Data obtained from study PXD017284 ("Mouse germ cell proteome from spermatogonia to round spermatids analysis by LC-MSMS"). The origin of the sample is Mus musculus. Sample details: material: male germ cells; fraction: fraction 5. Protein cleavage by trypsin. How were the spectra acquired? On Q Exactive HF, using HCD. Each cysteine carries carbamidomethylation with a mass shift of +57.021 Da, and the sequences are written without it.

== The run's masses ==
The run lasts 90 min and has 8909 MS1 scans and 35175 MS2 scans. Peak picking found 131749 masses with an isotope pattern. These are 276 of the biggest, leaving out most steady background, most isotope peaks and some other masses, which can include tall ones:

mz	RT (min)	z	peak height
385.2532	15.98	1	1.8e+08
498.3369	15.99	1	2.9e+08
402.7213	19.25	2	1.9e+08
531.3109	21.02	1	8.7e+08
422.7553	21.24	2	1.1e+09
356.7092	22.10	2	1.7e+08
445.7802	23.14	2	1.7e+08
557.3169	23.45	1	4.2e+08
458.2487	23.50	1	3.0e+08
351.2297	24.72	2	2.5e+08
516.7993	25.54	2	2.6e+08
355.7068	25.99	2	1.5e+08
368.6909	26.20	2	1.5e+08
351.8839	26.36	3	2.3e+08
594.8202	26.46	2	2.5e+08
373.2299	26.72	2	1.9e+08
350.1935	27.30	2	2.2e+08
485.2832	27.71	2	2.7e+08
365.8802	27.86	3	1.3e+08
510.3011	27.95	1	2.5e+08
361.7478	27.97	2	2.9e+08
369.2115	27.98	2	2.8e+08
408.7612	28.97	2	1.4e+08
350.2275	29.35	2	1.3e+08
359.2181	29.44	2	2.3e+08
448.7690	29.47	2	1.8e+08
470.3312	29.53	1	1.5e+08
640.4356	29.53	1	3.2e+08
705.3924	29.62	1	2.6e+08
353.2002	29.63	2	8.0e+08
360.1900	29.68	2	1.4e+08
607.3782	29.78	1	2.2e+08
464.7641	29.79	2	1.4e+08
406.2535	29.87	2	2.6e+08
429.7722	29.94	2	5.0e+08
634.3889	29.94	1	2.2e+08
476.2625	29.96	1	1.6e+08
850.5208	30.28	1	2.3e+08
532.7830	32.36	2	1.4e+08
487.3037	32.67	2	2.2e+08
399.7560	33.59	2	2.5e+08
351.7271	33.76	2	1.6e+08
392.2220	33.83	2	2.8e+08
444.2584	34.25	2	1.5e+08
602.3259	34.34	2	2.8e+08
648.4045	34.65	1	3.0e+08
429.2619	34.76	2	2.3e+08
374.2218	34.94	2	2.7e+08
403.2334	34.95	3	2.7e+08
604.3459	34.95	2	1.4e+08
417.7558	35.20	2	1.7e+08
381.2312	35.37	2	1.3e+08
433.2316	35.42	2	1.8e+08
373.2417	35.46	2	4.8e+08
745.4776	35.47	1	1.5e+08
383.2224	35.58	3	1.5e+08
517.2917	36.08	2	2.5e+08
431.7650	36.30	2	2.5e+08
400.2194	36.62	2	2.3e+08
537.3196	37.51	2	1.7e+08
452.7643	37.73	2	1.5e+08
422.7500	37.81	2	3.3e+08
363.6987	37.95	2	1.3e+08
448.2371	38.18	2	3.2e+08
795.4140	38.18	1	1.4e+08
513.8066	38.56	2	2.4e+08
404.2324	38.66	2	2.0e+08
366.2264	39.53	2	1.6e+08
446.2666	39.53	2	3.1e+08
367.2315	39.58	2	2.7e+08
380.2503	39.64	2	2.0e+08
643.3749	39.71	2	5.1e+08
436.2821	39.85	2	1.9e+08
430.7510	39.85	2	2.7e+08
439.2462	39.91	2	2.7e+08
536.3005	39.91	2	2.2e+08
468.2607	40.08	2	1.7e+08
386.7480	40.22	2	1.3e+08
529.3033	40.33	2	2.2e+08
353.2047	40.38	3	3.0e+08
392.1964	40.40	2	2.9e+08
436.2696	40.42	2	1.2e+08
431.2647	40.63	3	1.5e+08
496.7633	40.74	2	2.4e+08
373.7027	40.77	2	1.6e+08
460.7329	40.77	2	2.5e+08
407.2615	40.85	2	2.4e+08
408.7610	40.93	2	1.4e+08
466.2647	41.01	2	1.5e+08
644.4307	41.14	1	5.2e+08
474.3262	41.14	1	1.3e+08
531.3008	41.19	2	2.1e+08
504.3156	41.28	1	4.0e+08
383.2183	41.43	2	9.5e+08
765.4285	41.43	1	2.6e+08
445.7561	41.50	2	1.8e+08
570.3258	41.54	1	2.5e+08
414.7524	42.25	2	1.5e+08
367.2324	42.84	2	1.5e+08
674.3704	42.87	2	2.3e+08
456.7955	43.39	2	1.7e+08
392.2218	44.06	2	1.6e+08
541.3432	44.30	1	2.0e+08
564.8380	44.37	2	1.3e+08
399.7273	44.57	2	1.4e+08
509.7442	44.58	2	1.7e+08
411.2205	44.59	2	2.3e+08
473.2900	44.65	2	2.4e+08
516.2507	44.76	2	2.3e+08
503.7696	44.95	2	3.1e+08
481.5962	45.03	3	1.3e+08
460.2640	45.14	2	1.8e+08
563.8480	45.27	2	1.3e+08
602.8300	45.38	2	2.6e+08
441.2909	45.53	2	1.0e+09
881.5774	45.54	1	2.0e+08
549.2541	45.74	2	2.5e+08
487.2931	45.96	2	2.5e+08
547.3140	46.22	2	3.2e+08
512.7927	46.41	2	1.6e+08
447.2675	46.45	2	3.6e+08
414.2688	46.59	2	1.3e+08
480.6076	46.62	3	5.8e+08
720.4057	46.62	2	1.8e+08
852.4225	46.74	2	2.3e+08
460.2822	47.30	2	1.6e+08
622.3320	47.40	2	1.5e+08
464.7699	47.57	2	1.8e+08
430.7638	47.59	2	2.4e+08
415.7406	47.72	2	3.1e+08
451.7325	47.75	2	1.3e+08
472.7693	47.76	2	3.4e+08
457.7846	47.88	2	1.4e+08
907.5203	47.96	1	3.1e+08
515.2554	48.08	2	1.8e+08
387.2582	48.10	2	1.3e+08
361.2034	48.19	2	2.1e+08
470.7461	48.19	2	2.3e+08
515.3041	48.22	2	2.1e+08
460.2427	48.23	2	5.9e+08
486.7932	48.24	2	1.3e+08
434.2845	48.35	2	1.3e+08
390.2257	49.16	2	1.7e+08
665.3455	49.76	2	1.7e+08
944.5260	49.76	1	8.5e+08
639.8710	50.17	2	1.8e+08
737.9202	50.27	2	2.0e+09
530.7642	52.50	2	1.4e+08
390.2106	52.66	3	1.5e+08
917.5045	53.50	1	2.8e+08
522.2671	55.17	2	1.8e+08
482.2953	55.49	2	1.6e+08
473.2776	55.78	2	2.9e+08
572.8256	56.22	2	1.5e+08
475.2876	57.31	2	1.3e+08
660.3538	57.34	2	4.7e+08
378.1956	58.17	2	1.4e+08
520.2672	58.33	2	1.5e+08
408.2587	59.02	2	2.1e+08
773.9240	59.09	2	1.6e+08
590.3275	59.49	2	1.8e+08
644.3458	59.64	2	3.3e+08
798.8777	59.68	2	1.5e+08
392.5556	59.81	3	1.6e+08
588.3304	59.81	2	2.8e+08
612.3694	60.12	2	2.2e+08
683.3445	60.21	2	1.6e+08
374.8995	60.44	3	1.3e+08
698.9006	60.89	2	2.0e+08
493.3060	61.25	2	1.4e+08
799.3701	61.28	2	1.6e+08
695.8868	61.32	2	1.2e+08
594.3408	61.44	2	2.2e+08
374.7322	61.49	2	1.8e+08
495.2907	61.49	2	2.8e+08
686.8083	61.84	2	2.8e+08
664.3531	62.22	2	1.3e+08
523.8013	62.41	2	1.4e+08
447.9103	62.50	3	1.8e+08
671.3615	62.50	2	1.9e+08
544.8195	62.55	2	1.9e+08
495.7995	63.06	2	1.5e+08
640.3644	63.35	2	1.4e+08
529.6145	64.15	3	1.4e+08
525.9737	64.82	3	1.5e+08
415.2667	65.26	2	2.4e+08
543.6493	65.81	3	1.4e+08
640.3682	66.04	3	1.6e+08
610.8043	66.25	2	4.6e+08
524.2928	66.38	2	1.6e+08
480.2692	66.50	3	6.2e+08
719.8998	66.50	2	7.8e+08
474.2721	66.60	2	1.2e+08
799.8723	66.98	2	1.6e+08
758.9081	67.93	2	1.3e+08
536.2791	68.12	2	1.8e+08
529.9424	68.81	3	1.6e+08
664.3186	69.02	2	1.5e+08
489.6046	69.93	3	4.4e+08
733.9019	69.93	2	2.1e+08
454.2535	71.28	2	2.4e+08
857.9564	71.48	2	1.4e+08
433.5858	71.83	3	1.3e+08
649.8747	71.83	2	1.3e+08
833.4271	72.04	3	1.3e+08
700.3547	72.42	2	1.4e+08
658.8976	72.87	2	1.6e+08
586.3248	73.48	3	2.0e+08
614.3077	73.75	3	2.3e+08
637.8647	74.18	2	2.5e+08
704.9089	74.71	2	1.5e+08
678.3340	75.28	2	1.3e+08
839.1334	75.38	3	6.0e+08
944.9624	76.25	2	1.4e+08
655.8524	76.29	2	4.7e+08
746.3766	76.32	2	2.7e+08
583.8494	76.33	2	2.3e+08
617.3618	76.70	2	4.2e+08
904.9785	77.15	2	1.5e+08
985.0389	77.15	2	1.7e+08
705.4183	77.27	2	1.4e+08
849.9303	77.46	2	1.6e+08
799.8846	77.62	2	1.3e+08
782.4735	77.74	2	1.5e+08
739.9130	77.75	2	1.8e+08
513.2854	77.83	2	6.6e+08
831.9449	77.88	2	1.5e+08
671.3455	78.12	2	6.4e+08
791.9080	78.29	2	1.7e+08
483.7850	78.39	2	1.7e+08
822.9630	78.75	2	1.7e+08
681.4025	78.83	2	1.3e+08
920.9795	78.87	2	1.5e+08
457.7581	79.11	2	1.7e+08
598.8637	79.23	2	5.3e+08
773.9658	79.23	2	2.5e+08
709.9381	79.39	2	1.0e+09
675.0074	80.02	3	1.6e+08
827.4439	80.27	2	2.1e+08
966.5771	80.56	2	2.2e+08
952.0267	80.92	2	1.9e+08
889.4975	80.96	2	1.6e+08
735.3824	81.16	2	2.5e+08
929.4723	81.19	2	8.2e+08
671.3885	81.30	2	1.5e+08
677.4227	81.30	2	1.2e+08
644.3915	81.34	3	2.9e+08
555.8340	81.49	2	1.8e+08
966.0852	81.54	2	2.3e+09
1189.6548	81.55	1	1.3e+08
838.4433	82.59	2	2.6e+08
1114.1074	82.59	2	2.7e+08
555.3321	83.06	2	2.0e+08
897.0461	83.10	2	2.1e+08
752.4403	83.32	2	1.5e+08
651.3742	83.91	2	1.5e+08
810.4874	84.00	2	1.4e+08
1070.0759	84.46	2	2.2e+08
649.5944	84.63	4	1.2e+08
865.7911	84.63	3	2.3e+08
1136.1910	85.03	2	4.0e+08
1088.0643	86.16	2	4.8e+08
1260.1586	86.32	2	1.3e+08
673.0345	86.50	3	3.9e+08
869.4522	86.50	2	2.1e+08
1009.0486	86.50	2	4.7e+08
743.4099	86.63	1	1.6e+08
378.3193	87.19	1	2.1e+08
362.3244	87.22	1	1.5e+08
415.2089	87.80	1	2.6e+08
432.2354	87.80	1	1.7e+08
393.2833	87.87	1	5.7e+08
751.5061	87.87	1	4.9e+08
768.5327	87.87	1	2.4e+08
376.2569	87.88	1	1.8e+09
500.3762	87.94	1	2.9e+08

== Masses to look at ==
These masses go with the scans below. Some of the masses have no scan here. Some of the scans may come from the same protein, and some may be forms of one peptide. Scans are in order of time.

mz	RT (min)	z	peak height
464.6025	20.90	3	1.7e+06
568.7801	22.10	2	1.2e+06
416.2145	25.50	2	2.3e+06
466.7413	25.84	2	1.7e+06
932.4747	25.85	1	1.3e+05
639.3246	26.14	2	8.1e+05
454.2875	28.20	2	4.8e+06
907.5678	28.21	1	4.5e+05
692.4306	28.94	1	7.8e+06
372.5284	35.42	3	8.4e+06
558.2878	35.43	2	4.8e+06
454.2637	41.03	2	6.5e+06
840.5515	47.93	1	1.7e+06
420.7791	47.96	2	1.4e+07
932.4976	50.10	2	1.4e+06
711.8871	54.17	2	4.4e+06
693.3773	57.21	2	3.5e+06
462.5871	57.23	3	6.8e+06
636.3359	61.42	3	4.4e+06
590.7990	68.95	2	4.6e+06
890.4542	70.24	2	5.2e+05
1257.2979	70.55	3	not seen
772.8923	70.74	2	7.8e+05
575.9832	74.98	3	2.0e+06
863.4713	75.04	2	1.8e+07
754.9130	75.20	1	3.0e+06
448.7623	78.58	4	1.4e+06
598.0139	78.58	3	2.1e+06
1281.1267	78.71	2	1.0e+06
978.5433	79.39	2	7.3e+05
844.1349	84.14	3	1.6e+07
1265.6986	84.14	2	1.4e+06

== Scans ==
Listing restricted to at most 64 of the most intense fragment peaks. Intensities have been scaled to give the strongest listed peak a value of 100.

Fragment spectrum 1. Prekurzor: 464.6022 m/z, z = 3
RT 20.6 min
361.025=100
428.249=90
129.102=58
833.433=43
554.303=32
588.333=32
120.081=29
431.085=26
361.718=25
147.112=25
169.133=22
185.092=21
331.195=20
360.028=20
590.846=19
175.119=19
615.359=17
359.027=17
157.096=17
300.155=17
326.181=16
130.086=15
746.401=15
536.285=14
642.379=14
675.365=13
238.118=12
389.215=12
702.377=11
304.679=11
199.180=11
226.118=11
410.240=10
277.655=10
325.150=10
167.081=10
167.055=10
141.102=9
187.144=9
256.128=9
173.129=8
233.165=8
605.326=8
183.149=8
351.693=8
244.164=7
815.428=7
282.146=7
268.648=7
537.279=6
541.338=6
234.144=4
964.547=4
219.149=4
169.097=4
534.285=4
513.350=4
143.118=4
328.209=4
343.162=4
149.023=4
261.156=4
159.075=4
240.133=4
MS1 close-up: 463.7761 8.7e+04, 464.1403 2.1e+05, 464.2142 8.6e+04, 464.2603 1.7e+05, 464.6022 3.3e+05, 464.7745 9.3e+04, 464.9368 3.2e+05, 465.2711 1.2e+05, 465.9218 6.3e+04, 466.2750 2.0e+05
Fragment assignments:
* 147.112 = y1 +K
* 234.144 = y2 +S
* 331.195 = y3 +P
* 428.249 = y4 +P
* 642.379 = y6 +TL
* 554.303 = b5
* 277.655 = b5++
* 326.181 = b6++ +P
* 964.547 = b9 +VTL
* 129.102 = y1-H2O
* 130.086 = y1-NH3
* 157.096 = y3-H2O++
* 410.240 = y4-H2O
* 537.279 = b5-NH3
* 268.648 = b5-H2O++
* 282.146 = internal-PPS
Top hit: RPGKDPVTLPPSK
Estimated confidence: very strong, 99%
Protein: Leucine-rich repeat and WD repeat-containing protein 1 (LRWD1, Q8BUI3)

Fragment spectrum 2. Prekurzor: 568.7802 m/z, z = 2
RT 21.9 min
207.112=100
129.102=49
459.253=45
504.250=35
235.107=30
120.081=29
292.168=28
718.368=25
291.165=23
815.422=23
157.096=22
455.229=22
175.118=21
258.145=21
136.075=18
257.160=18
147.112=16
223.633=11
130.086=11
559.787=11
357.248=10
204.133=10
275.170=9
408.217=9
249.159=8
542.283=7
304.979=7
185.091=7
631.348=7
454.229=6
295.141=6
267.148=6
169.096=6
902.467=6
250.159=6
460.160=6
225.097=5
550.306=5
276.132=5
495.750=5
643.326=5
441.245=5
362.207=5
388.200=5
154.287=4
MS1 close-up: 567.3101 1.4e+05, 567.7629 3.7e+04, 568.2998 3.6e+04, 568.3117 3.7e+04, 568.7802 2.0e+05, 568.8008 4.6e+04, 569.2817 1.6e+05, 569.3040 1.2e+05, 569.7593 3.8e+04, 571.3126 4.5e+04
Fragment assignments:
* 147.112 = y1 +K
* 275.170 = y2 +Q
* 362.207 = y3 +S
* 459.253 = y4 +P
* 631.348 = y6 +AT
* 718.368 = y7 +S
* 815.422 = y8 +P
* 408.217 = y8++
* 902.467 = y9 +S
* 235.107 = b2 +SF
* 129.102 = y1-H2O
* 130.086 = y1-NH3
* 257.160 = y2-H2O
* 258.145 = y2-NH3
* 441.245 = y4-H2O
* 542.283 = y5-H2O
* 207.112 = a2
* 157.096 = internal-SP-CO
* 185.091 = internal-SP
* 454.229 = internal-PSATP
* 120.081 = imm. F
Top hit: SFSPSATPSQK
Estimated confidence: very strong, 99%
Protein: DNA polymerase alpha subunit B (Pola2, P33611)

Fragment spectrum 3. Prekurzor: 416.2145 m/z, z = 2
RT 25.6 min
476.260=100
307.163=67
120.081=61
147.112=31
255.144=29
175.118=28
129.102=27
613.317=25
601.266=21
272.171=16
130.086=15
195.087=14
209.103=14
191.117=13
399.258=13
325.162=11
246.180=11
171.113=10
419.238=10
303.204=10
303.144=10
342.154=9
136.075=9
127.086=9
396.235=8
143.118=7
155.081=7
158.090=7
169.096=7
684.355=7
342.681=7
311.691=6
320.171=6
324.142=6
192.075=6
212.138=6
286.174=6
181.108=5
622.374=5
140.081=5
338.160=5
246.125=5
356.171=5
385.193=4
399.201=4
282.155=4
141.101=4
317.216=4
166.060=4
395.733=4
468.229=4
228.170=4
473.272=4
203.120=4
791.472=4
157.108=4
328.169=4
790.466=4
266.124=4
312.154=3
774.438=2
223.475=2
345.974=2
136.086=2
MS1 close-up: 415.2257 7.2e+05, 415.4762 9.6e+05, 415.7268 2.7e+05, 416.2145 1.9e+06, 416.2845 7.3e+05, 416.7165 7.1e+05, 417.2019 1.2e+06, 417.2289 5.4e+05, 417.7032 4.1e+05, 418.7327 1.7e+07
Fragment assignments:
* 175.118 = y1 +R
* 272.171 = y2 +P
* 419.238 = y3 +F
* 476.260 = y4 +G
* 613.317 = y5 +H
* 307.163 = y5++
* 684.355 = y6 +A
* 342.681 = y6++
* 356.171 = b3 +FAH
* 157.108 = y1-H2O
* 158.090 = y1-NH3
* 255.144 = y2-NH3
* 338.160 = b3-H2O
* 191.117 = a2
* 181.108 = internal-AH-CO
* 195.087 = internal-HG
* 209.103 = internal-AH
* 266.124 = internal-AHG
* 342.154 = internal-HGF
* 120.081 = imm. F
Top hit: FAHGFPR
Estimated confidence: very strong, 99%
Protein: Predicted gene 4779 (Gm4779, A0A1B0GR91)

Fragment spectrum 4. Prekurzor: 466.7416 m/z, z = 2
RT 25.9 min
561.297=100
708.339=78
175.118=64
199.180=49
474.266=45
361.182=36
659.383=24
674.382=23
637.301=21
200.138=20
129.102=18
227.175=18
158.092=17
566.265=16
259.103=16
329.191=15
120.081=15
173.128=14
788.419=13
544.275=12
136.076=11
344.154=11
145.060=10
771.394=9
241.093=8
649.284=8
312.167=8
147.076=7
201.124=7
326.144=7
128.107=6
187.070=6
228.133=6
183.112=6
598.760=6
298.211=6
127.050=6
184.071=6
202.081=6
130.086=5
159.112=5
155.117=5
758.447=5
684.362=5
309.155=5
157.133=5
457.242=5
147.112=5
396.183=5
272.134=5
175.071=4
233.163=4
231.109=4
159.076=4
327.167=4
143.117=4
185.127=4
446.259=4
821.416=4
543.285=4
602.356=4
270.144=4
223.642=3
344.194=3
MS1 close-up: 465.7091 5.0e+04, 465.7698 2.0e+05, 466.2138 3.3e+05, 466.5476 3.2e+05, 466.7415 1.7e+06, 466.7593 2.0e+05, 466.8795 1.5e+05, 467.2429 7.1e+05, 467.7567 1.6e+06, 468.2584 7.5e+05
Fragment assignments:
* 175.118 = y1 +R
* 361.182 = y3 +GE
* 474.266 = y4 +L
* 561.297 = y5 +S
* 674.382 = y6 +L
* 788.419 = y7 +N
* 145.060 = b2 +GS
* 259.103 = b3 +N
* 158.092 = y1-NH3
* 344.154 = y3-NH3
* 457.242 = y4-NH3
* 543.285 = y5-H2O
* 544.275 = y5-NH3
* 771.394 = y7-NH3
* 127.050 = b2-H2O
* 241.093 = b3-H2O
* 231.109 = a3
* 159.076 = internal-GE-CO
* 173.128 = internal-LS-CO
* 183.112 = internal-LS-H2O
* 184.071 = internal-SN-H2O
* 187.070 = internal-GE
* 200.138 = internal-NL-CO
* 201.124 = internal-LS
* 202.081 = internal-SN
* 228.133 = internal-NL
Top hit: GSNLSLGER
Estimated confidence: very strong, 99%
Protein: HEAT repeat-containing protein 1 (Heatr1, G3X9B1)

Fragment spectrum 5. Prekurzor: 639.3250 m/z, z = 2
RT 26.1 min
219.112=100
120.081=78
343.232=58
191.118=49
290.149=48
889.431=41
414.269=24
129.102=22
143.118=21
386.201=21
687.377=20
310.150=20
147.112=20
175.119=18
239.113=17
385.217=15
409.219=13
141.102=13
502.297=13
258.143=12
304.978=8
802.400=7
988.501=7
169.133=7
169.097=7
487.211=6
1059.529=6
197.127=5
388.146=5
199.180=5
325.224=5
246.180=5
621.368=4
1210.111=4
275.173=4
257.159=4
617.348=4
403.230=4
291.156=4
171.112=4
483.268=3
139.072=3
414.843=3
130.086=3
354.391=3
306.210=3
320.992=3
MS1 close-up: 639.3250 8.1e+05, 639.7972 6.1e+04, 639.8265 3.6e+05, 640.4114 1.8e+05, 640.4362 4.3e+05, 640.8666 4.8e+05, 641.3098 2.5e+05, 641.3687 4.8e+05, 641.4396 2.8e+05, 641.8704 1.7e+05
Fragment assignments:
* 147.112 = y1 +K
* 275.173 = y2 +Q
* 403.230 = y3 +Q
* 502.297 = y4 +V
* 687.377 = y6 +GQ
* 802.400 = y7 +D
* 889.431 = y8 +S
* 988.501 = y9 +V
* 1059.529 = y10 +A
* 219.112 = b2 +FA
* 290.149 = b3 +A
* 129.102 = y1-H2O
* 130.086 = y1-NH3
* 257.159 = y2-H2O
* 258.143 = y2-NH3
* 385.217 = y3-H2O
* 386.201 = y3-NH3
* 191.118 = a2
* 143.118 = internal-AV-CO
* 171.112 = internal-AV
* 388.146 = internal-SDGQ
* 120.081 = imm. F
Top hit: FAAVSDGQVQQK
Estimated confidence: very strong, 99%
Protein: HEAT repeat-containing protein 1 (Heatr1, G3X9B1)

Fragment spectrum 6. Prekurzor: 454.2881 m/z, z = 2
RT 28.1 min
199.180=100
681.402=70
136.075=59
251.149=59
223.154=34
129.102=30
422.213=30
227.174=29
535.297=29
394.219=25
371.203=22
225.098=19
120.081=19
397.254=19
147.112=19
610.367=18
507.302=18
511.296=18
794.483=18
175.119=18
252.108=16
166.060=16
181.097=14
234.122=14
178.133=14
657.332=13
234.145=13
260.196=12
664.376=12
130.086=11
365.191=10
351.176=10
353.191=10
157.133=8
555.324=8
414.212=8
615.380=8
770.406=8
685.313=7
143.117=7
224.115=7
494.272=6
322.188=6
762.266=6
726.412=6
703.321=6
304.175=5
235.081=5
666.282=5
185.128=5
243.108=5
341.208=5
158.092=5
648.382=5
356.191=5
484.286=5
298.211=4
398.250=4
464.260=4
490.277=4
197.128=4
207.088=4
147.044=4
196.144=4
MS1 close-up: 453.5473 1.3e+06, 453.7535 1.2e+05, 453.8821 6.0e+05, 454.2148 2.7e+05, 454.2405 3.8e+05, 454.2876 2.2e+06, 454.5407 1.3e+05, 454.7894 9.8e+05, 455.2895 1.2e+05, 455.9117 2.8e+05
Fragment assignments:
* 147.112 = y1 +K
* 260.196 = y2 +L
* 397.254 = y3 +H
* 511.296 = y4 +N
* 610.367 = y5 +V
* 681.402 = y6 +A
* 341.208 = y6++
* 794.483 = y7 +L
* 227.174 = b2 +LL
* 298.211 = b3 +A
* 648.382 = b6 +VNH
* 129.102 = y1-H2O
* 130.086 = y1-NH3
* 494.272 = y4-NH3
* 664.376 = y6-NH3
* 199.180 = a2
* 351.176 = internal-VNH
* 365.191 = internal-NHL
* 422.213 = internal-AVNH
* 464.260 = internal-VNHL
Top hit: LLAVNHLK
Estimated confidence: very strong, 99%
Protein: HEAT repeat-containing protein 1 (Heatr1, G3X9B1)

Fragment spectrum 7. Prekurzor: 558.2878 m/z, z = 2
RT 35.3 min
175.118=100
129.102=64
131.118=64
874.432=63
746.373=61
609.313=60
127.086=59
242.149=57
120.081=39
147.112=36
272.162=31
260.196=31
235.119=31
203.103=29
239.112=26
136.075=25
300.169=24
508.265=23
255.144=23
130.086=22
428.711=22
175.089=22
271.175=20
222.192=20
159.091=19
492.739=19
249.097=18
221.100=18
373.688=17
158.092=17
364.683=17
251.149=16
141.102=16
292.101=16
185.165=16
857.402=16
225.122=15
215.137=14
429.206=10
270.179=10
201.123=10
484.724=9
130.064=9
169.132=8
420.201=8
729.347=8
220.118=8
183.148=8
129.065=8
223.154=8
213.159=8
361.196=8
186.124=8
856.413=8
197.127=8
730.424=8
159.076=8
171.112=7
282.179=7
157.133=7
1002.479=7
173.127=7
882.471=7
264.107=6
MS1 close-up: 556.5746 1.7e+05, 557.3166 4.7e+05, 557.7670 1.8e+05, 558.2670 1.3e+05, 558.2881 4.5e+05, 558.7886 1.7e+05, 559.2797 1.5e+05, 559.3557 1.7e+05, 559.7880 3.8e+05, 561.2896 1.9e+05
Fragment assignments:
* 175.118 = y1 +R
* 361.196 = y2 +W
* 508.265 = y3 +F
* 609.313 = y4 +T
* 746.373 = y5 +H
* 373.688 = y5++
* 874.432 = y6 +Q
* 1002.479 = y7 +Q
* 242.149 = b2 +LQ
* 158.092 = y1-NH3
* 729.347 = y5-NH3
* 364.683 = y5-H2O++
* 856.413 = y6-H2O
* 857.402 = y6-NH3
* 428.711 = y6-H2O++
* 429.206 = y6-NH3++
* 492.739 = y7-H2O++
* 225.122 = b2-NH3
* 221.100 = internal-HT-H2O
* 239.112 = internal-HT
* 120.081 = imm. F
* 159.091 = imm. W
Top hit: LQQHTFWR
Estimated confidence: very strong, 99%
Protein: HEAT repeat-containing protein 1 (Heatr1, G3X9B1)

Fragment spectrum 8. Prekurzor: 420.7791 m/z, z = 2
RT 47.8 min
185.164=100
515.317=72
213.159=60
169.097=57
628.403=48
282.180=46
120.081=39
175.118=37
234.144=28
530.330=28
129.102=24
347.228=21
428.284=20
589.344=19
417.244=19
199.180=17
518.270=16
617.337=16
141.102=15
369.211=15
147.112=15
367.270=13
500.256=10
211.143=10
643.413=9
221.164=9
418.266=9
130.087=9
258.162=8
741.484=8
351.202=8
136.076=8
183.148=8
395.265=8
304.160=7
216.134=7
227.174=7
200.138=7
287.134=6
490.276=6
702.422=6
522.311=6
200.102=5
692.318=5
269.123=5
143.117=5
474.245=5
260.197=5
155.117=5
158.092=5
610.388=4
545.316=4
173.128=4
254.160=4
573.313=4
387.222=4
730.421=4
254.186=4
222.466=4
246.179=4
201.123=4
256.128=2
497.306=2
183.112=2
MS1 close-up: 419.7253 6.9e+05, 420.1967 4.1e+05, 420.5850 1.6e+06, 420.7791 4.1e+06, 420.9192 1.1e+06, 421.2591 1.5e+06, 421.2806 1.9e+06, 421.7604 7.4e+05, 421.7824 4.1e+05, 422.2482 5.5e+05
Fragment assignments:
* 147.112 = y1 +K
* 234.144 = y2 +S
* 347.228 = y3 +I
* 418.266 = y4 +A
* 515.317 = y5 +P
* 258.162 = y5++
* 628.403 = y6 +L
* 741.484 = y7 +L
* 213.159 = b2 +VL
* 129.102 = y1-H2O
* 130.087 = y1-NH3
* 216.134 = y2-H2O
* 201.123 = y4-NH3++
* 497.306 = y5-H2O
* 610.388 = y6-H2O
* 185.164 = a2
* 141.102 = internal-PA-CO
* 169.097 = internal-PA
* 183.148 = internal-LP-CO
* 199.180 = internal-LL-CO
* 211.143 = internal-LP
* 227.174 = internal-LL
* 282.180 = internal-LPA
* 369.211 = internal-PAIS
* 395.265 = internal-LLPA
Top hit: VLLPAISK
Estimated confidence: very strong, 99%
Protein: HEAT repeat-containing protein 1 (Heatr1, G3X9B1)

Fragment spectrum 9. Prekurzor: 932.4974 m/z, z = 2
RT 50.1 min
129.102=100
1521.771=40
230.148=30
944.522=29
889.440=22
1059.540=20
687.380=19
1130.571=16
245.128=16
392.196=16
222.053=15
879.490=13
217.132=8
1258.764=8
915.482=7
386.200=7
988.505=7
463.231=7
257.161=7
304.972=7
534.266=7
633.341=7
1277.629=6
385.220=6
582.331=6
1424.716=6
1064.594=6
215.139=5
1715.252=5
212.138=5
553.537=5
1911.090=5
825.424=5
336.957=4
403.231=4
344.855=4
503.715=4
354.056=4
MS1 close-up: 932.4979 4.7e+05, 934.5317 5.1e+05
Compared with scan 5, the neutral mass is about 586.34 Da heavier. Shared peaks include scan 5's y3, y6, y8, y9 and y10.
Fragment assignments:
* 403.231 = y3 +QQK
* 687.380 = y6 +GQV
* 889.440 = y8 +SD
* 988.505 = y9 +V
* 1059.540 = y10 +A
* 1130.571 = y11 +A
* 1277.629 = y12 +F
* 1424.716 = y13 +F
* 1521.771 = y14 +P
* 825.424 = y15++ +K
* 215.139 = b2 +IT
* 129.102 = y1-H2O
* 257.161 = y2-H2O
* 385.220 = y3-H2O
* 386.200 = y3-NH3
* 392.196 = internal-PFF
* 463.231 = internal-PFFA
* 633.341 = internal-PFFAAV
Top hit: ITKPFFAAVSDGQVQQK
Estimated confidence: very strong, 99%
Protein: HEAT repeat-containing protein 1 (Heatr1, G3X9B1)

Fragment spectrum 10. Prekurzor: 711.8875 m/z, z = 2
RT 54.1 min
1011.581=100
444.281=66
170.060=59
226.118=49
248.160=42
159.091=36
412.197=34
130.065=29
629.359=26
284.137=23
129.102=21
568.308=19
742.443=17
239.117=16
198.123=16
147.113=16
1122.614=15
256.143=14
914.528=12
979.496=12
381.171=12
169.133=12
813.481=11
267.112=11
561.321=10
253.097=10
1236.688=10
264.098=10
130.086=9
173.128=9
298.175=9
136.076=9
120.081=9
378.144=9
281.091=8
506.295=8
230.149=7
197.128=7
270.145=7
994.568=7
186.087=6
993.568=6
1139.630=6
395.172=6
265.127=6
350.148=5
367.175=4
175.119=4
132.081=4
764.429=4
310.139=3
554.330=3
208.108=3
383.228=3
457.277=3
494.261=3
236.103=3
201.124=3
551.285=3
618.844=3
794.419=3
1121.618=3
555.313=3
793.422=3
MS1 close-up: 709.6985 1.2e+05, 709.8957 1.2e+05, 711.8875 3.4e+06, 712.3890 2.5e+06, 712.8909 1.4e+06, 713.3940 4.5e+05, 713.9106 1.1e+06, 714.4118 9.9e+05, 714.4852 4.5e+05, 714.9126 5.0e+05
Fragment assignments:
* 147.113 = y1 +K
* 248.160 = y2 +T
* 444.281 = y4 +PV
* 629.359 = y6 +GQ
* 742.443 = y7 +L
* 813.481 = y8 +A
* 914.528 = y9 +T
* 1011.581 = y10 +P
* 506.295 = y10++
* 1139.630 = y11 +Q
* 1236.688 = y12 +P
* 618.844 = y12++
* 284.137 = b2 +WP
* 412.197 = b3 +Q
* 794.419 = b7
* 979.496 = b9 +GQ
* 129.102 = y1-H2O
* 130.086 = y1-NH3
* 230.149 = y2-H2O
* 554.330 = y5-H2O
* 555.313 = y5-NH3
* 993.568 = y10-H2O
* 1121.618 = y11-H2O
* 1122.614 = y11-NH3
* 561.321 = y11-H2O++
* 395.172 = b3-NH3
* 256.143 = a2
* 169.133 = internal-PV-CO
* 173.128 = internal-VT-CO
* 186.087 = internal-GQ
* 197.128 = internal-PV
* 198.123 = internal-PQ-CO
* 201.124 = internal-VT
* 226.118 = internal-PQ
* 270.145 = internal-PTA
* 298.175 = internal-PVT
* 383.228 = internal-PTAL
* 568.308 = internal-PTALGQ
* 159.091 = imm. W
* 994.568 = y10-H2O isotope
Top hit: WPQPTALGQPVTK
Estimated confidence: very strong, 99%
Protein: Leucine-rich repeat and WD repeat-containing protein 1 (LRWD1, Q8BUI3)

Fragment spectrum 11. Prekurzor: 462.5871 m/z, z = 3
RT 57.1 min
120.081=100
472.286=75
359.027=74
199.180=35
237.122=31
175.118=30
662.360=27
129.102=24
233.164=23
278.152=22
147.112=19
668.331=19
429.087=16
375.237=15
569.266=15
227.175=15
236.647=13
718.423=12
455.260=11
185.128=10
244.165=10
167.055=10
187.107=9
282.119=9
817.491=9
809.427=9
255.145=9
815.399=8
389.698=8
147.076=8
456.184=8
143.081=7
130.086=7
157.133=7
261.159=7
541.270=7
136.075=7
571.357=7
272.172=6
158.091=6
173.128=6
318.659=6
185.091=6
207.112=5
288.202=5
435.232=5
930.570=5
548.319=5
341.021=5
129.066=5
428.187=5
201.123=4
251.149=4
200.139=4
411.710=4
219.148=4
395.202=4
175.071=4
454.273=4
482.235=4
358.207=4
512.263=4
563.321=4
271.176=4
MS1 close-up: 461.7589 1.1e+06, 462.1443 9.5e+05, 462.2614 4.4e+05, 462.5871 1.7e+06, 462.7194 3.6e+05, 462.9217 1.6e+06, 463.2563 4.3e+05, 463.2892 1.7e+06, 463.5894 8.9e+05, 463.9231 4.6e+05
Fragment assignments:
* 175.118 = y1 +R
* 288.202 = y2 +L
* 375.237 = y3 +S
* 472.286 = y4 +P
* 236.647 = y4++
* 571.357 = y5 +V
* 718.423 = y6 +F
* 817.491 = y7 +V
* 930.570 = y8 +L
* 175.071 = b2 +SS
* 456.184 = b5 +GSH
* 569.266 = b6 +L
* 668.331 = b7 +V
* 815.399 = b8 +F
* 158.091 = y1-NH3
* 271.176 = y2-NH3
* 358.207 = y3-NH3
* 454.273 = y4-H2O
* 455.260 = y4-NH3
* 147.076 = a2
* 428.187 = a5
* 541.270 = a6
* 173.128 = internal-SL-CO
* 185.091 = internal-PS
* 201.123 = internal-SL
* 251.149 = internal-HL
* 282.119 = internal-GSH
* 395.202 = internal-GSHL
* 120.081 = imm. F
Top hit: SSGSHLVFVPSLR
Estimated confidence: very strong, 99%
Protein: DNA polymerase alpha subunit B (Pola2, P33611)

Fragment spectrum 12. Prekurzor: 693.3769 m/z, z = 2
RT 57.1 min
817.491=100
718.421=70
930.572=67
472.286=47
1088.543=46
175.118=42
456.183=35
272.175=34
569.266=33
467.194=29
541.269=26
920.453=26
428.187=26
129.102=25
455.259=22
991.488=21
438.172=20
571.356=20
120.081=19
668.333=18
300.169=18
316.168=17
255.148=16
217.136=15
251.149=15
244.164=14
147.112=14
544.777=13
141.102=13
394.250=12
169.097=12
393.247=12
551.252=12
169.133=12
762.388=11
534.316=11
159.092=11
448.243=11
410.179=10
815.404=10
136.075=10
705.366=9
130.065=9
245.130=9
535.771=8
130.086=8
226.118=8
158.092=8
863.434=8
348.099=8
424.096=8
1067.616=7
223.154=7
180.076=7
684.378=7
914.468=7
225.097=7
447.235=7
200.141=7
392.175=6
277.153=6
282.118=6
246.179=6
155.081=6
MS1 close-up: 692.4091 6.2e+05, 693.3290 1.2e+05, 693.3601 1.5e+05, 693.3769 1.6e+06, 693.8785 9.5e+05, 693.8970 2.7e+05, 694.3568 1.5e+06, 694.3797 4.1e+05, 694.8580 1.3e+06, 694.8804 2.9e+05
Same neutral mass as scan 11, at another charge and at about the same time. Recurring here: scan 11's b7, b8, y1, y4, y5, y6, y7 and y8.
Fragment assignments:
* 175.118 = y1 +R
* 472.286 = y4 +PSL
* 571.356 = y5 +V
* 718.421 = y6 +F
* 817.491 = y7 +V
* 930.572 = y8 +L
* 534.316 = y9++ +H
* 456.183 = b5
* 569.266 = b6 +L
* 668.333 = b7 +V
* 815.404 = b8 +F
* 914.468 = b9 +V
* 158.092 = y1-NH3
* 455.259 = y4-NH3
* 438.172 = b5-H2O
* 551.252 = b6-H2O
* 428.187 = a5
* 541.269 = a6
* 684.378 = precursor-H2O++
* 223.154 = internal-HL-CO
* 225.097 = internal-SH
* 251.149 = internal-HL
* 282.118 = internal-GSH
* 120.081 = imm. F
Top hit: SSGSHLVFVPSLR
Estimated confidence: very strong, 99%
Protein: DNA polymerase alpha subunit B (Pola2, P33611)
Probable second peptide in the scan: WLPAGTGPQAFSR (2+, m/z 694.36): b2 300.169, y6 705.366, y7 762.388, y8 863.434, y9 920.453, y10 991.488, y11 1088.543

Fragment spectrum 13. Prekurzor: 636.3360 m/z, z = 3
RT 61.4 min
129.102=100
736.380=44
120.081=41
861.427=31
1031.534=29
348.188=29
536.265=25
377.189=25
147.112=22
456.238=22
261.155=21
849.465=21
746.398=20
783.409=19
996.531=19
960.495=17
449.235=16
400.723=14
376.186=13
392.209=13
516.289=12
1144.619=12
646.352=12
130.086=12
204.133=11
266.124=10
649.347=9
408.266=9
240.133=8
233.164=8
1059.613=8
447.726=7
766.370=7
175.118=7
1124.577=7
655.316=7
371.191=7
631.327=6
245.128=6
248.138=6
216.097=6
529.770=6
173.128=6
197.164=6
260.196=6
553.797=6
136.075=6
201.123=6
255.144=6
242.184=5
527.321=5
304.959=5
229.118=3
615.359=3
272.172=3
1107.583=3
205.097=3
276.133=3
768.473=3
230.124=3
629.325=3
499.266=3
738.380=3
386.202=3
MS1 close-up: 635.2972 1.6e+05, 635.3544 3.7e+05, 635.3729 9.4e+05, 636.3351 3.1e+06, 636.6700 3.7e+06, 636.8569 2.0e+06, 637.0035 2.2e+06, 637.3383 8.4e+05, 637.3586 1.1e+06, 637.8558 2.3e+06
Fragment assignments:
* 147.112 = y1 +K
* 204.133 = y2 +G
* 261.155 = y3 +G
* 348.188 = y4 +S
* 449.235 = y5 +T
* 536.265 = y6 +S
* 649.347 = y7 +L
* 736.380 = y8 +S
* 849.465 = y9 +I
* 996.531 = y10 +F
* 1124.577 = y11 +Q
* 631.327 = y12++ +H
* 386.202 = b3 +KQE
* 646.352 = b5 +LF
* 783.409 = b6 +H
* 392.209 = b6++
* 456.238 = b7++ +Q
* 529.770 = b8++ +F
* 129.102 = y1-H2O
* 130.086 = y1-NH3
* 553.797 = y11-H2O++
* 240.133 = b2-NH3
* 120.081 = b2-H2O++
* 629.325 = b5-NH3
* 447.726 = b7-NH3++
* 173.128 = internal-IS-CO
* 201.123 = internal-IS
* 248.138 = internal-QF-CO
* 266.124 = internal-HQ
* 276.133 = internal-QF
* 371.191 = internal-QEL
Top hit: KQELFHQFISLSTSGGK
Estimated confidence: very strong, 99%
Protein: HEAT repeat-containing protein 1 (Heatr1, G3X9B1)

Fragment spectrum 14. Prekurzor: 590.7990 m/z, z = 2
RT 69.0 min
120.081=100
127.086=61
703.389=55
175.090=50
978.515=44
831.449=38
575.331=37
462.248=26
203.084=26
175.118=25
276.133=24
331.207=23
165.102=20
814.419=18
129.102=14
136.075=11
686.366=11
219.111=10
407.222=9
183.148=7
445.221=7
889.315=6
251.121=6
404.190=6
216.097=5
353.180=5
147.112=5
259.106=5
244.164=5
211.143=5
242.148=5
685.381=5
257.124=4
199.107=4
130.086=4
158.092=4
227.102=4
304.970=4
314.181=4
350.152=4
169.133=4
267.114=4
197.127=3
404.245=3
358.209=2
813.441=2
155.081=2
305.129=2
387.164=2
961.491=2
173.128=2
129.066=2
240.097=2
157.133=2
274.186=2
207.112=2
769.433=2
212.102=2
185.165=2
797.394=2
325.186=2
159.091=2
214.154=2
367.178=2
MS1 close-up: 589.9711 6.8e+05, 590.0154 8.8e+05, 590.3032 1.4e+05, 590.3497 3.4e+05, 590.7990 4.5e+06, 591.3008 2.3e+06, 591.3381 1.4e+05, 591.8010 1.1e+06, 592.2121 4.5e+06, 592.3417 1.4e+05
Fragment assignments:
* 175.118 = y1 +R
* 274.186 = y2 +V
* 331.207 = y3 +G
* 462.248 = y4 +M
* 575.331 = y5 +L
* 703.389 = y6 +Q
* 831.449 = y7 +Q
* 978.515 = y8 +F
* 203.084 = b2 +AM
* 350.152 = b3 +F
* 158.092 = y1-NH3
* 314.181 = y3-NH3
* 445.221 = y4-NH3
* 686.366 = y6-NH3
* 814.419 = y7-NH3
* 961.491 = y8-NH3
* 175.090 = a2
* 214.154 = internal-QL-CO
* 242.148 = internal-QL
* 257.124 = internal-QQ
* 276.133 = internal-FQ
* 404.190 = internal-FQQ
* 120.081 = imm. F
Top hit: AMFQQLMGVR
Estimated confidence: very strong, 99%
Protein: DNA polymerase alpha subunit B (Pola2, P33611)

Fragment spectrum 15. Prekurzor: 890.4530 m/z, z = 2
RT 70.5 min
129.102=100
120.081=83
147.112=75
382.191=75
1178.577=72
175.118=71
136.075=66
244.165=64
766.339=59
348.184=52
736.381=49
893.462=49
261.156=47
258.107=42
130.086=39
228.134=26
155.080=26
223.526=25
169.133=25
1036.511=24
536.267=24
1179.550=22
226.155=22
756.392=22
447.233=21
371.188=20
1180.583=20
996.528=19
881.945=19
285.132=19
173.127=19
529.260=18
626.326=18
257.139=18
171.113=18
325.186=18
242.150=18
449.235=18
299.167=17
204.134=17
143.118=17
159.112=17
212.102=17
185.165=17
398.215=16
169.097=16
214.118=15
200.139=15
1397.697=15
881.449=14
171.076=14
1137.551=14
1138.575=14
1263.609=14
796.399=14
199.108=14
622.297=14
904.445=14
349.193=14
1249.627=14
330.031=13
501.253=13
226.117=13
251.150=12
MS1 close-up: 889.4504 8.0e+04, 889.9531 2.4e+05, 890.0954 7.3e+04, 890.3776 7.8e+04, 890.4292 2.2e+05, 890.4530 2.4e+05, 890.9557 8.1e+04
Fragment assignments:
* 147.112 = y1 +K
* 204.134 = y2 +G
* 261.156 = y3 +G
* 348.184 = y4 +S
* 449.235 = y5 +T
* 536.267 = y6 +S
* 736.381 = y8 +SL
* 996.528 = y10 +FI
* 258.107 = b2 +QE
* 371.188 = b3 +L
* 129.102 = y1-H2O
* 130.086 = y1-NH3
* 766.339 = b6-NH3
* 881.449 = precursor-NH3++
* 398.215 = internal-LFH
* 120.081 = imm. F
* 881.945 = precursor-NH3++ isotope
Top hit: QELFHQFISLSTSGGK picked at isotope +1
Estimated confidence: very strong, 99%
Protein: HEAT repeat-containing protein 1 (Heatr1, G3X9B1)

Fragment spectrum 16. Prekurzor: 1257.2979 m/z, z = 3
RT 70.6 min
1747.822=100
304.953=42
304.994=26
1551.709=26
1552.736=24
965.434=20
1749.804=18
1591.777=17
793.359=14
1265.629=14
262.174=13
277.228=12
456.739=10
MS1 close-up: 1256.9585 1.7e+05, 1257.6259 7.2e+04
Fragment assignments:
* 793.359 = y7
* 965.434 = y9 +TA
* 1551.709 = y15
* 1747.822 = y17 +PV
Top hit: SEQLTPHSQASVTQNITVVPVPSTGLMTAGVSCSQR picked at isotope +2
Estimated confidence: weak, 55%
Also possible: anything else, weak, 45%
Protein: Zinc finger protein 384 (Zfp384, Q6P3F1), if the peptide is right

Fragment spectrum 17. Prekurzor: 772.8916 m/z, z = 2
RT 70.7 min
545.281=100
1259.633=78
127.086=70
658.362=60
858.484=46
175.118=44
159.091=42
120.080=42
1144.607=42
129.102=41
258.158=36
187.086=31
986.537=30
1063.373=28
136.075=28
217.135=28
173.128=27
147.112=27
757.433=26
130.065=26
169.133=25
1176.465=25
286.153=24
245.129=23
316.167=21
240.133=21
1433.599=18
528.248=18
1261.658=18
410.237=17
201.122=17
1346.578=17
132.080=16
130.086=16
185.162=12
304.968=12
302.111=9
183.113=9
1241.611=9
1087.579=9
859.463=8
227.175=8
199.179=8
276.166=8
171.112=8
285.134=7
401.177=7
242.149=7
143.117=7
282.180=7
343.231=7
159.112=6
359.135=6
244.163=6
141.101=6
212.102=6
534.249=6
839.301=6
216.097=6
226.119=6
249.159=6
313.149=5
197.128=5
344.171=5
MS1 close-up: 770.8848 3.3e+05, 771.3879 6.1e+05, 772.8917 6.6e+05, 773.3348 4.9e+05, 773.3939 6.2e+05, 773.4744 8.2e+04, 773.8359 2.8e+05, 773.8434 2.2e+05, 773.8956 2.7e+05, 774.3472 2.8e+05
Fragment assignments:
* 175.118 = y1 +R
* 545.281 = y4 +PSW
* 658.362 = y5 +L
* 757.433 = y6 +V
* 858.484 = y7 +T
* 986.537 = y8 +Q
* 1087.579 = y9 +T
* 1144.607 = y10 +G
* 1259.633 = y11 +D
* 286.153 = b2 +VW
* 401.177 = b3 +D
* 344.171 = y2-NH3
* 258.158 = a2
* 173.128 = internal-TV-CO
* 183.113 = internal-TV-H2O
* 201.122 = internal-TV
* 302.111 = internal-WD
* 359.135 = internal-WDG
* 159.091 = imm. W
Top hit: VWDGTQTVLPSWR
Estimated confidence: very strong, 99%
Protein: Protection of telomeres protein 1 (Pot1, Q91WC1)

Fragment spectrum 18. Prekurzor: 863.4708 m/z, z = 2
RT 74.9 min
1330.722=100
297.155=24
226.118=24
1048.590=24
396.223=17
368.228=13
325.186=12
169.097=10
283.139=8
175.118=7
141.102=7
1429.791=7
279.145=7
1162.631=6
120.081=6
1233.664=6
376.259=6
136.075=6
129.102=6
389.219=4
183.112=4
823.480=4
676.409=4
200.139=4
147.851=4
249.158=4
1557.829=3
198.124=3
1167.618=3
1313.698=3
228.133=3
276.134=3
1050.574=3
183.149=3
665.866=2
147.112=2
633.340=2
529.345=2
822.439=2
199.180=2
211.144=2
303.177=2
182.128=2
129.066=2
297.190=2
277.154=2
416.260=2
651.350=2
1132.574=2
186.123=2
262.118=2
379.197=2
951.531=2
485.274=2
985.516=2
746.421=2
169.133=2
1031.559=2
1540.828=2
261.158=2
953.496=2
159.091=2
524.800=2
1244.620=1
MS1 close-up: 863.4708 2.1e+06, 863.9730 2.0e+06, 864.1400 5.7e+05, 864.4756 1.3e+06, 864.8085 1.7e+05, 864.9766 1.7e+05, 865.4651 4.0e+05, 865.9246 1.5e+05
Fragment assignments:
* 175.118 = y1 +R
* 303.177 = y2 +Q
* 416.260 = y3 +I
* 529.345 = y4 +L
* 676.409 = y5 +F
* 823.480 = y6 +F
* 951.531 = y7 +Q
* 1048.590 = y8 +P
* 524.800 = y8++
* 1162.631 = y9 +N
* 1233.664 = y10 +A
* 1330.722 = y11 +P
* 665.866 = y11++
* 1429.791 = y12 +V
* 169.097 = b2 +AP
* 297.155 = b3 +Q
* 396.223 = b4 +V
* 1031.559 = y8-NH3
* 1313.698 = y11-NH3
* 1540.828 = y13-NH3
* 279.145 = b3-H2O
* 379.197 = b4-NH3
* 141.102 = a2
* 368.228 = a4
* 198.124 = internal-PQ-CO
* 200.139 = internal-QV-CO
* 226.118 = internal-PQ
* 228.133 = internal-QV
* 261.158 = internal-FL
* 276.134 = internal-QF
* 283.139 = internal-PAN
* 325.186 = internal-PQV
* 633.340 = internal-PQFFL
* 746.421 = internal-PQFFLI
* 120.081 = imm. F
Top hit: APQVPANPQFFLIQR
Estimated confidence: very strong, 99%
Protein: Predicted gene 4779 (Gm4779, A0A1B0GR91)

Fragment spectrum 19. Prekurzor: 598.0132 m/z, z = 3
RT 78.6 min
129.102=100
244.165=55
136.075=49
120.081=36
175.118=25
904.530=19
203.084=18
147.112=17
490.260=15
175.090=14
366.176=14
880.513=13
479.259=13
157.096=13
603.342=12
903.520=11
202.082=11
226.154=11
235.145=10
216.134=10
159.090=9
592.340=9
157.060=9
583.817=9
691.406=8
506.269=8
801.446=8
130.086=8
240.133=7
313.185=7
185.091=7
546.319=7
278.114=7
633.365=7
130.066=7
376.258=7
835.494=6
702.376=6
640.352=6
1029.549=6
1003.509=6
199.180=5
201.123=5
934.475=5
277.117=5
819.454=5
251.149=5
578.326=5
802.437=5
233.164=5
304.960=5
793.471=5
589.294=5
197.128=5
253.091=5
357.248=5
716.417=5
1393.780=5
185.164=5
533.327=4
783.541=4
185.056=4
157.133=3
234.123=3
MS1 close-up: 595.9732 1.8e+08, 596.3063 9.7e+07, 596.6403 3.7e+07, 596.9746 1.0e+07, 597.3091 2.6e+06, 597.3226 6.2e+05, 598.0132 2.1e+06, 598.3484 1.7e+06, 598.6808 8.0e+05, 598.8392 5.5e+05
Fragment assignments:
* 147.112 = y1 +K
* 244.165 = y2 +P
* 357.248 = y3 +I
* 835.494 = y7
* 157.096 = b2 +GV
* 130.086 = y1-NH3
* 129.102 = a2
* 226.154 = a3
* 592.340 = precursor-NH3+++
* 313.185 = internal-PSK
* 366.176 = internal-IDH
* 479.259 = internal-IDHL
* 589.294 = internal-PSKFE
* 702.376 = internal-PSKFEL
* 120.081 = imm. F
Top hit: GVPSKFELVIDHLIPK
Estimated confidence: strong, 90%
Protein: HEAT repeat-containing protein 1 (Heatr1, G3X9B1)

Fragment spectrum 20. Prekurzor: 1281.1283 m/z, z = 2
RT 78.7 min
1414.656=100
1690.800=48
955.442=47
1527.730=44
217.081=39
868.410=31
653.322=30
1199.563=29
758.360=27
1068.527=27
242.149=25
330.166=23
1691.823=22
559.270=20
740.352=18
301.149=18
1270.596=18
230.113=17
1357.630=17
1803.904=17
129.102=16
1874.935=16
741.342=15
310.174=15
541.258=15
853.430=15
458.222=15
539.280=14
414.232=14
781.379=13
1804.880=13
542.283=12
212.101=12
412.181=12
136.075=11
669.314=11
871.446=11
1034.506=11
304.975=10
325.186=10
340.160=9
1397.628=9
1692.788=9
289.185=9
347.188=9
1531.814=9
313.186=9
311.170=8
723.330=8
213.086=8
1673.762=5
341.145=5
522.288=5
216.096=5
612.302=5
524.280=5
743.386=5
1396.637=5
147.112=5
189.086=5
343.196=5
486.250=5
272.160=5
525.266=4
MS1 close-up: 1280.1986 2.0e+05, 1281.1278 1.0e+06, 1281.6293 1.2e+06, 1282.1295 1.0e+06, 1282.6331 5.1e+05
Fragment assignments:
* 147.112 = y1 +K
* 310.174 = y2 +Y
* 539.280 = y4 +TQ
* 653.322 = y5 +N
* 781.379 = y6 +Q
* 868.410 = y7 +S
* 955.442 = y8 +S
* 1068.527 = y9 +L
* 1199.563 = y10 +M
* 1270.596 = y11 +A
* 1357.630 = y12 +S
* 1414.656 = y13 +G
* 1527.730 = y14 +I
* 1690.800 = y15 +Y
* 1874.935 = y17 +AL
* 217.081 = b2 +SE
* 330.166 = b3 +L
* 458.222 = b4 +Q
* 559.270 = b5 +T
* 758.360 = b7 +QA
* 871.446 = b8 +L
* 1034.506 = b9 +Y
* 129.102 = y1-H2O
* 1396.637 = y13-H2O
* 1397.628 = y13-NH3
* 1673.762 = y15-NH3
* 541.258 = b5-H2O
* 669.314 = b6-H2O
* 740.352 = b7-H2O
* 741.342 = b7-NH3
* 853.430 = b8-H2O
* 189.086 = a2
* 212.101 = internal-QT-H2O
* 216.096 = internal-SQ
* 230.113 = internal-QT
* 242.149 = internal-LQ
* 301.149 = internal-TQA
* 313.186 = internal-QAL
* 325.186 = internal-LQT-H2O
* 343.196 = internal-LQT
* 414.232 = internal-TQAL
* 136.075 = imm. Y
Top hit: SELQTQALYIGSAMLSSQNTQYK
Estimated confidence: very strong, 99%
Protein: HEAT repeat-containing protein 1 (Heatr1, G3X9B1)

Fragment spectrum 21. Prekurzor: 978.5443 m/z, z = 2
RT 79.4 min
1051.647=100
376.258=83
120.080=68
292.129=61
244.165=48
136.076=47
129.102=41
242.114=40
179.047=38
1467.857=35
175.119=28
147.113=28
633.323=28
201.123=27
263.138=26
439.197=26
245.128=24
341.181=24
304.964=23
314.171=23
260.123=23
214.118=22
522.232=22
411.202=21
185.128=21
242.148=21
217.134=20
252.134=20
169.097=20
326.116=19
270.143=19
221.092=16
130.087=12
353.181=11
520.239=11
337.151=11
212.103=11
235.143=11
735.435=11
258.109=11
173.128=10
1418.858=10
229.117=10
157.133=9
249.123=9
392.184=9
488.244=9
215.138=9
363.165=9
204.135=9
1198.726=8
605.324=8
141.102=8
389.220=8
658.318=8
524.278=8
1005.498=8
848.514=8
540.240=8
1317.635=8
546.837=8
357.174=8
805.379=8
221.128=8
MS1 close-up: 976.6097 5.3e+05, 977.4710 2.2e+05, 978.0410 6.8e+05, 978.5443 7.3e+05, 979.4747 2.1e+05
Fragment assignments:
* 147.113 = y1 +K
* 204.135 = y2 +G
* 1051.647 = y11
* 1198.726 = y12 +F
* 1467.857 = y15 +PAT
* 260.123 = b3 +SAT
* 488.244 = b5 +VE
* 129.102 = y1-H2O
* 130.087 = y1-NH3
* 242.114 = b3-H2O
* 341.181 = b4-H2O
* 252.134 = internal-PAT-H2O
* 270.143 = internal-PAT
* 120.080 = imm. F
Top hit: SATVEPATFPPISGVALLGK picked at isotope +1
Estimated confidence: moderate, 65%
Also possible: anything else, very weak, 35%
Protein: Predicted gene 4779 (Gm4779, A0A1B0GR91), if the peptide is right

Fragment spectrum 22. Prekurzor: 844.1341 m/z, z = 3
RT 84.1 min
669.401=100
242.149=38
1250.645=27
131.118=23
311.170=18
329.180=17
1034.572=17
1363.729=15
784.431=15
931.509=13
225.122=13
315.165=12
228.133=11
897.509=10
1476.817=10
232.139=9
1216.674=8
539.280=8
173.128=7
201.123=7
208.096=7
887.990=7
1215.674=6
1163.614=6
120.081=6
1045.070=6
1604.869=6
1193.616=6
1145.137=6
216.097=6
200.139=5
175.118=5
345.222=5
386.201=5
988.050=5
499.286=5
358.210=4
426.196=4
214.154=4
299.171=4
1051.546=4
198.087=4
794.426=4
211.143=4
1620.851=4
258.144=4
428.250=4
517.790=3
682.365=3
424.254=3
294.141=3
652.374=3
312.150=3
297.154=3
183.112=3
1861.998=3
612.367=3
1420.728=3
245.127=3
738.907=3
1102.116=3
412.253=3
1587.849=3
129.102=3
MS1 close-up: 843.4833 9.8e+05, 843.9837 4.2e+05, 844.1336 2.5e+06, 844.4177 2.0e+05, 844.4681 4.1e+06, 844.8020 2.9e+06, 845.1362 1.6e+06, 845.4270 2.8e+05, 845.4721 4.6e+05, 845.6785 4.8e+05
Fragment assignments:
* 175.118 = y1 +R
* 232.139 = y2 +G
* 345.222 = y3 +L
* 784.431 = y7
* 897.509 = y8 +L
* 1034.572 = y9 +H
* 517.790 = y9++
* 1163.614 = y10 +E
* 1250.645 = y11 +S
* 1363.729 = y12 +L
* 682.365 = y12++
* 1476.817 = y13 +L
* 738.907 = y13++
* 1604.869 = y14 +Q
* 887.990 = y16++ +GL
* 988.050 = y18++ +LS
* 1045.070 = y19++ +N
* 1145.137 = y21++ +SL
* 242.149 = b2 +IQ
* 329.180 = b3 +S
* 1861.998 = b17
* 931.509 = b17++
* 1587.849 = y14-NH3
* 794.426 = y14-NH3++
* 225.122 = b2-NH3
* 311.170 = b3-H2O
* 424.254 = b4-H2O
* 539.280 = b5-NH3
* 214.154 = a2
* 173.128 = internal-SL-CO
* 183.112 = internal-SL-H2O
* 198.087 = internal-QS-H2O
* 200.139 = internal-LN-CO
* 201.123 = internal-SL
* 216.097 = internal-QS
* 228.133 = internal-LN
* 258.144 = internal-LSG
* 297.154 = internal-SLN-H2O
* 299.171 = internal-GLQ
* 315.165 = internal-SLN
* 386.201 = internal-SGLQ
* 412.253 = internal-GLQL
* 428.250 = internal-SLNL
Top hit: IQSLNLSGLQLLSEHLDPNLLGR
Estimated confidence: very strong, 99%
Protein: Leucine-rich repeat and WD repeat-containing protein 1 (LRWD1, Q8BUI3)

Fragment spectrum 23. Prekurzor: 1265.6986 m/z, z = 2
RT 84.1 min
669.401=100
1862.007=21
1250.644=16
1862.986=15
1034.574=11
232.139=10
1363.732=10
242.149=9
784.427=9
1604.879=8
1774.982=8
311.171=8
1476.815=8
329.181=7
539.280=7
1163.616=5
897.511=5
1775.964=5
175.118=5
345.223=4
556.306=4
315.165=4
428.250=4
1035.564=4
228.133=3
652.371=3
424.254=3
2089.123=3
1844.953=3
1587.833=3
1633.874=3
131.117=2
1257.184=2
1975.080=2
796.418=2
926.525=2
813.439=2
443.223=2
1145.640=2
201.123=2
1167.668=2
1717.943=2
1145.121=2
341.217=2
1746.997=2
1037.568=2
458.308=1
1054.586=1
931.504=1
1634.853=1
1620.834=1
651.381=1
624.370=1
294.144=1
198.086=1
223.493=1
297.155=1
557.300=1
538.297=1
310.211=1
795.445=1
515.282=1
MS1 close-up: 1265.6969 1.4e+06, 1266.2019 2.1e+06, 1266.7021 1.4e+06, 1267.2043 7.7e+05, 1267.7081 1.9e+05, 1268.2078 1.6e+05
Same neutral mass as scan 22, in a different charge state and at about the same time. Recurring here: that scan's y8, y9, y10, y11, y12, y13, y14 and y21++.
Fragment assignments:
* 175.118 = y1 +R
* 232.139 = y2 +G
* 345.223 = y3 +L
* 458.308 = y4 +L
* 784.427 = y7 +DPN
* 897.511 = y8 +L
* 1034.574 = y9 +H
* 1163.616 = y10 +E
* 1250.644 = y11 +S
* 1363.732 = y12 +L
* 1476.815 = y13 +L
* 1604.879 = y14 +Q
* 1717.943 = y15 +L
* 1774.982 = y16 +G
* 1975.080 = y18 +LS
* 2089.123 = y19 +N
* 1145.121 = y21++ +SL
* 242.149 = b2 +IQ
* 329.181 = b3 +S
* 556.306 = b5 +LN
* 669.401 = b6 +L
* 813.439 = b8 +SG
* 926.525 = b9 +L
* 1054.586 = b10 +Q
* 1167.668 = b11 +L
* 1633.874 = b15
* 1746.997 = b16 +L
* 1862.007 = b17 +D
* 931.504 = b17++
* 1587.833 = y14-NH3
* 311.171 = b3-H2O
* 424.254 = b4-H2O
* 538.297 = b5-H2O
* 539.280 = b5-NH3
* 651.381 = b6-H2O
* 652.371 = b6-NH3
* 795.445 = b8-H2O
* 796.418 = b8-NH3
* 1037.568 = b10-NH3
* 1844.953 = b17-NH3
* 1257.184 = precursor-NH3++
* 201.123 = internal-SL
* 228.133 = internal-LN
* 297.155 = internal-SLN-H2O
* 315.165 = internal-SLN
* 341.217 = internal-LNL
* 428.250 = internal-SLNL
* 443.223 = internal-QSLN
Top hit: IQSLNLSGLQLLSEHLDPNLLGR
Estimated confidence: very strong, 99%
Protein: Leucine-rich repeat and WD repeat-containing protein 1 (LRWD1, Q8BUI3)

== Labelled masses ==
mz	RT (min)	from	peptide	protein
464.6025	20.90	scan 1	RPGKDPVTLPPSK	LRWD1
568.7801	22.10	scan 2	SFSPSATPSQK	Pola2
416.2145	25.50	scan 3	FAHGFPR	Predicted gene 4779 (A0A1B0GR91)
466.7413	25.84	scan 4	GSNLSLGER	Heatr1
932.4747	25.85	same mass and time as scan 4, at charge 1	GSNLSLGER	Heatr1
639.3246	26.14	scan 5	FAAVSDGQVQQK	Heatr1
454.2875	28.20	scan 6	LLAVNHLK	Heatr1
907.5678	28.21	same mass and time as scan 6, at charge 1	LLAVNHLK	Heatr1
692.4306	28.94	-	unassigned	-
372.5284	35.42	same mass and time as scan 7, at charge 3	LQQHTFWR	Heatr1
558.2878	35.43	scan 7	LQQHTFWR	Heatr1
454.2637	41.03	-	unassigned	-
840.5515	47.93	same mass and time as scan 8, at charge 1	VLLPAISK	Heatr1
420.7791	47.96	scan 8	VLLPAISK	Heatr1
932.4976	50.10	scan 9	ITKPFFAAVSDGQVQQK	Heatr1
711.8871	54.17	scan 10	WPQPTALGQPVTK	LRWD1
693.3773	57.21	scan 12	SSGSHLVFVPSLR	Pola2
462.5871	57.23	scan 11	SSGSHLVFVPSLR	Pola2
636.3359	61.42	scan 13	KQELFHQFISLSTSGGK	Heatr1
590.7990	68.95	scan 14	AMFQQLMGVR	Pola2
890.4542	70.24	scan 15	QELFHQFISLSTSGGK picked at isotope +1	Heatr1
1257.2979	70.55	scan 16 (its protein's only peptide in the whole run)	SEQLTPHSQASVTQNITVVPVPSTGLMTAGVSCSQR picked at isotope +2 (uncertain)	Zfp384, if the peptide is right (rests on one peptide)
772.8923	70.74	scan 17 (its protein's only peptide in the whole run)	VWDGTQTVLPSWR	Pot1 (rests on one peptide)
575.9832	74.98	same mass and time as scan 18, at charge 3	APQVPANPQFFLIQR	Predicted gene 4779 (A0A1B0GR91)
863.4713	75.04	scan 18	APQVPANPQFFLIQR	Predicted gene 4779 (A0A1B0GR91)
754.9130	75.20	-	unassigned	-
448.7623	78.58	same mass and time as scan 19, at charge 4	GVPSKFELVIDHLIPK	Heatr1
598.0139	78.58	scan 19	GVPSKFELVIDHLIPK	Heatr1
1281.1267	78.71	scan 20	SELQTQALYIGSAMLSSQNTQYK	Heatr1
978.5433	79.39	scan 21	SATVEPATFPPISGVALLGK picked at isotope +1 (uncertain)	Predicted gene 4779 (A0A1B0GR91), if the peptide is right
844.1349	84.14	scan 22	IQSLNLSGLQLLSEHLDPNLLGR	LRWD1
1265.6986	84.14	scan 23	IQSLNLSGLQLLSEHLDPNLLGR	LRWD1

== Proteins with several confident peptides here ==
- Scans 1, 10, 22 and 23: 3 peptides of Leucine-rich repeat and WD repeat-containing protein 1 (LRWD1, Q8BUI3). These scans cover residues 23-45, 234-246 and 606-618 of its 648 residues.
- Scans 2, 11, 12 and 14: 3 peptides of DNA polymerase alpha subunit B (Pola2, P33611). These scans cover residues 150-160, 208-217 and 415-427 of its 600 residues.
- Scans 3 and 18: 2 peptides of Predicted gene 4779 (Gm4779, A0A1B0GR91). These scans cover residues 27-33 and 480-494 of its 561 residues. Scan 21 may belong here too.
- Scans 4, 5, 6, 7, 8, 9, 13, 15, 19 and 20: 10 peptides of HEAT repeat-containing protein 1 (Heatr1, G3X9B1). These scans cover residues 456-472, 496-503, 669-677, 887-909, 947-962, 1110-1126, 1626-1633 and 1820-1827 of its 2143 residues.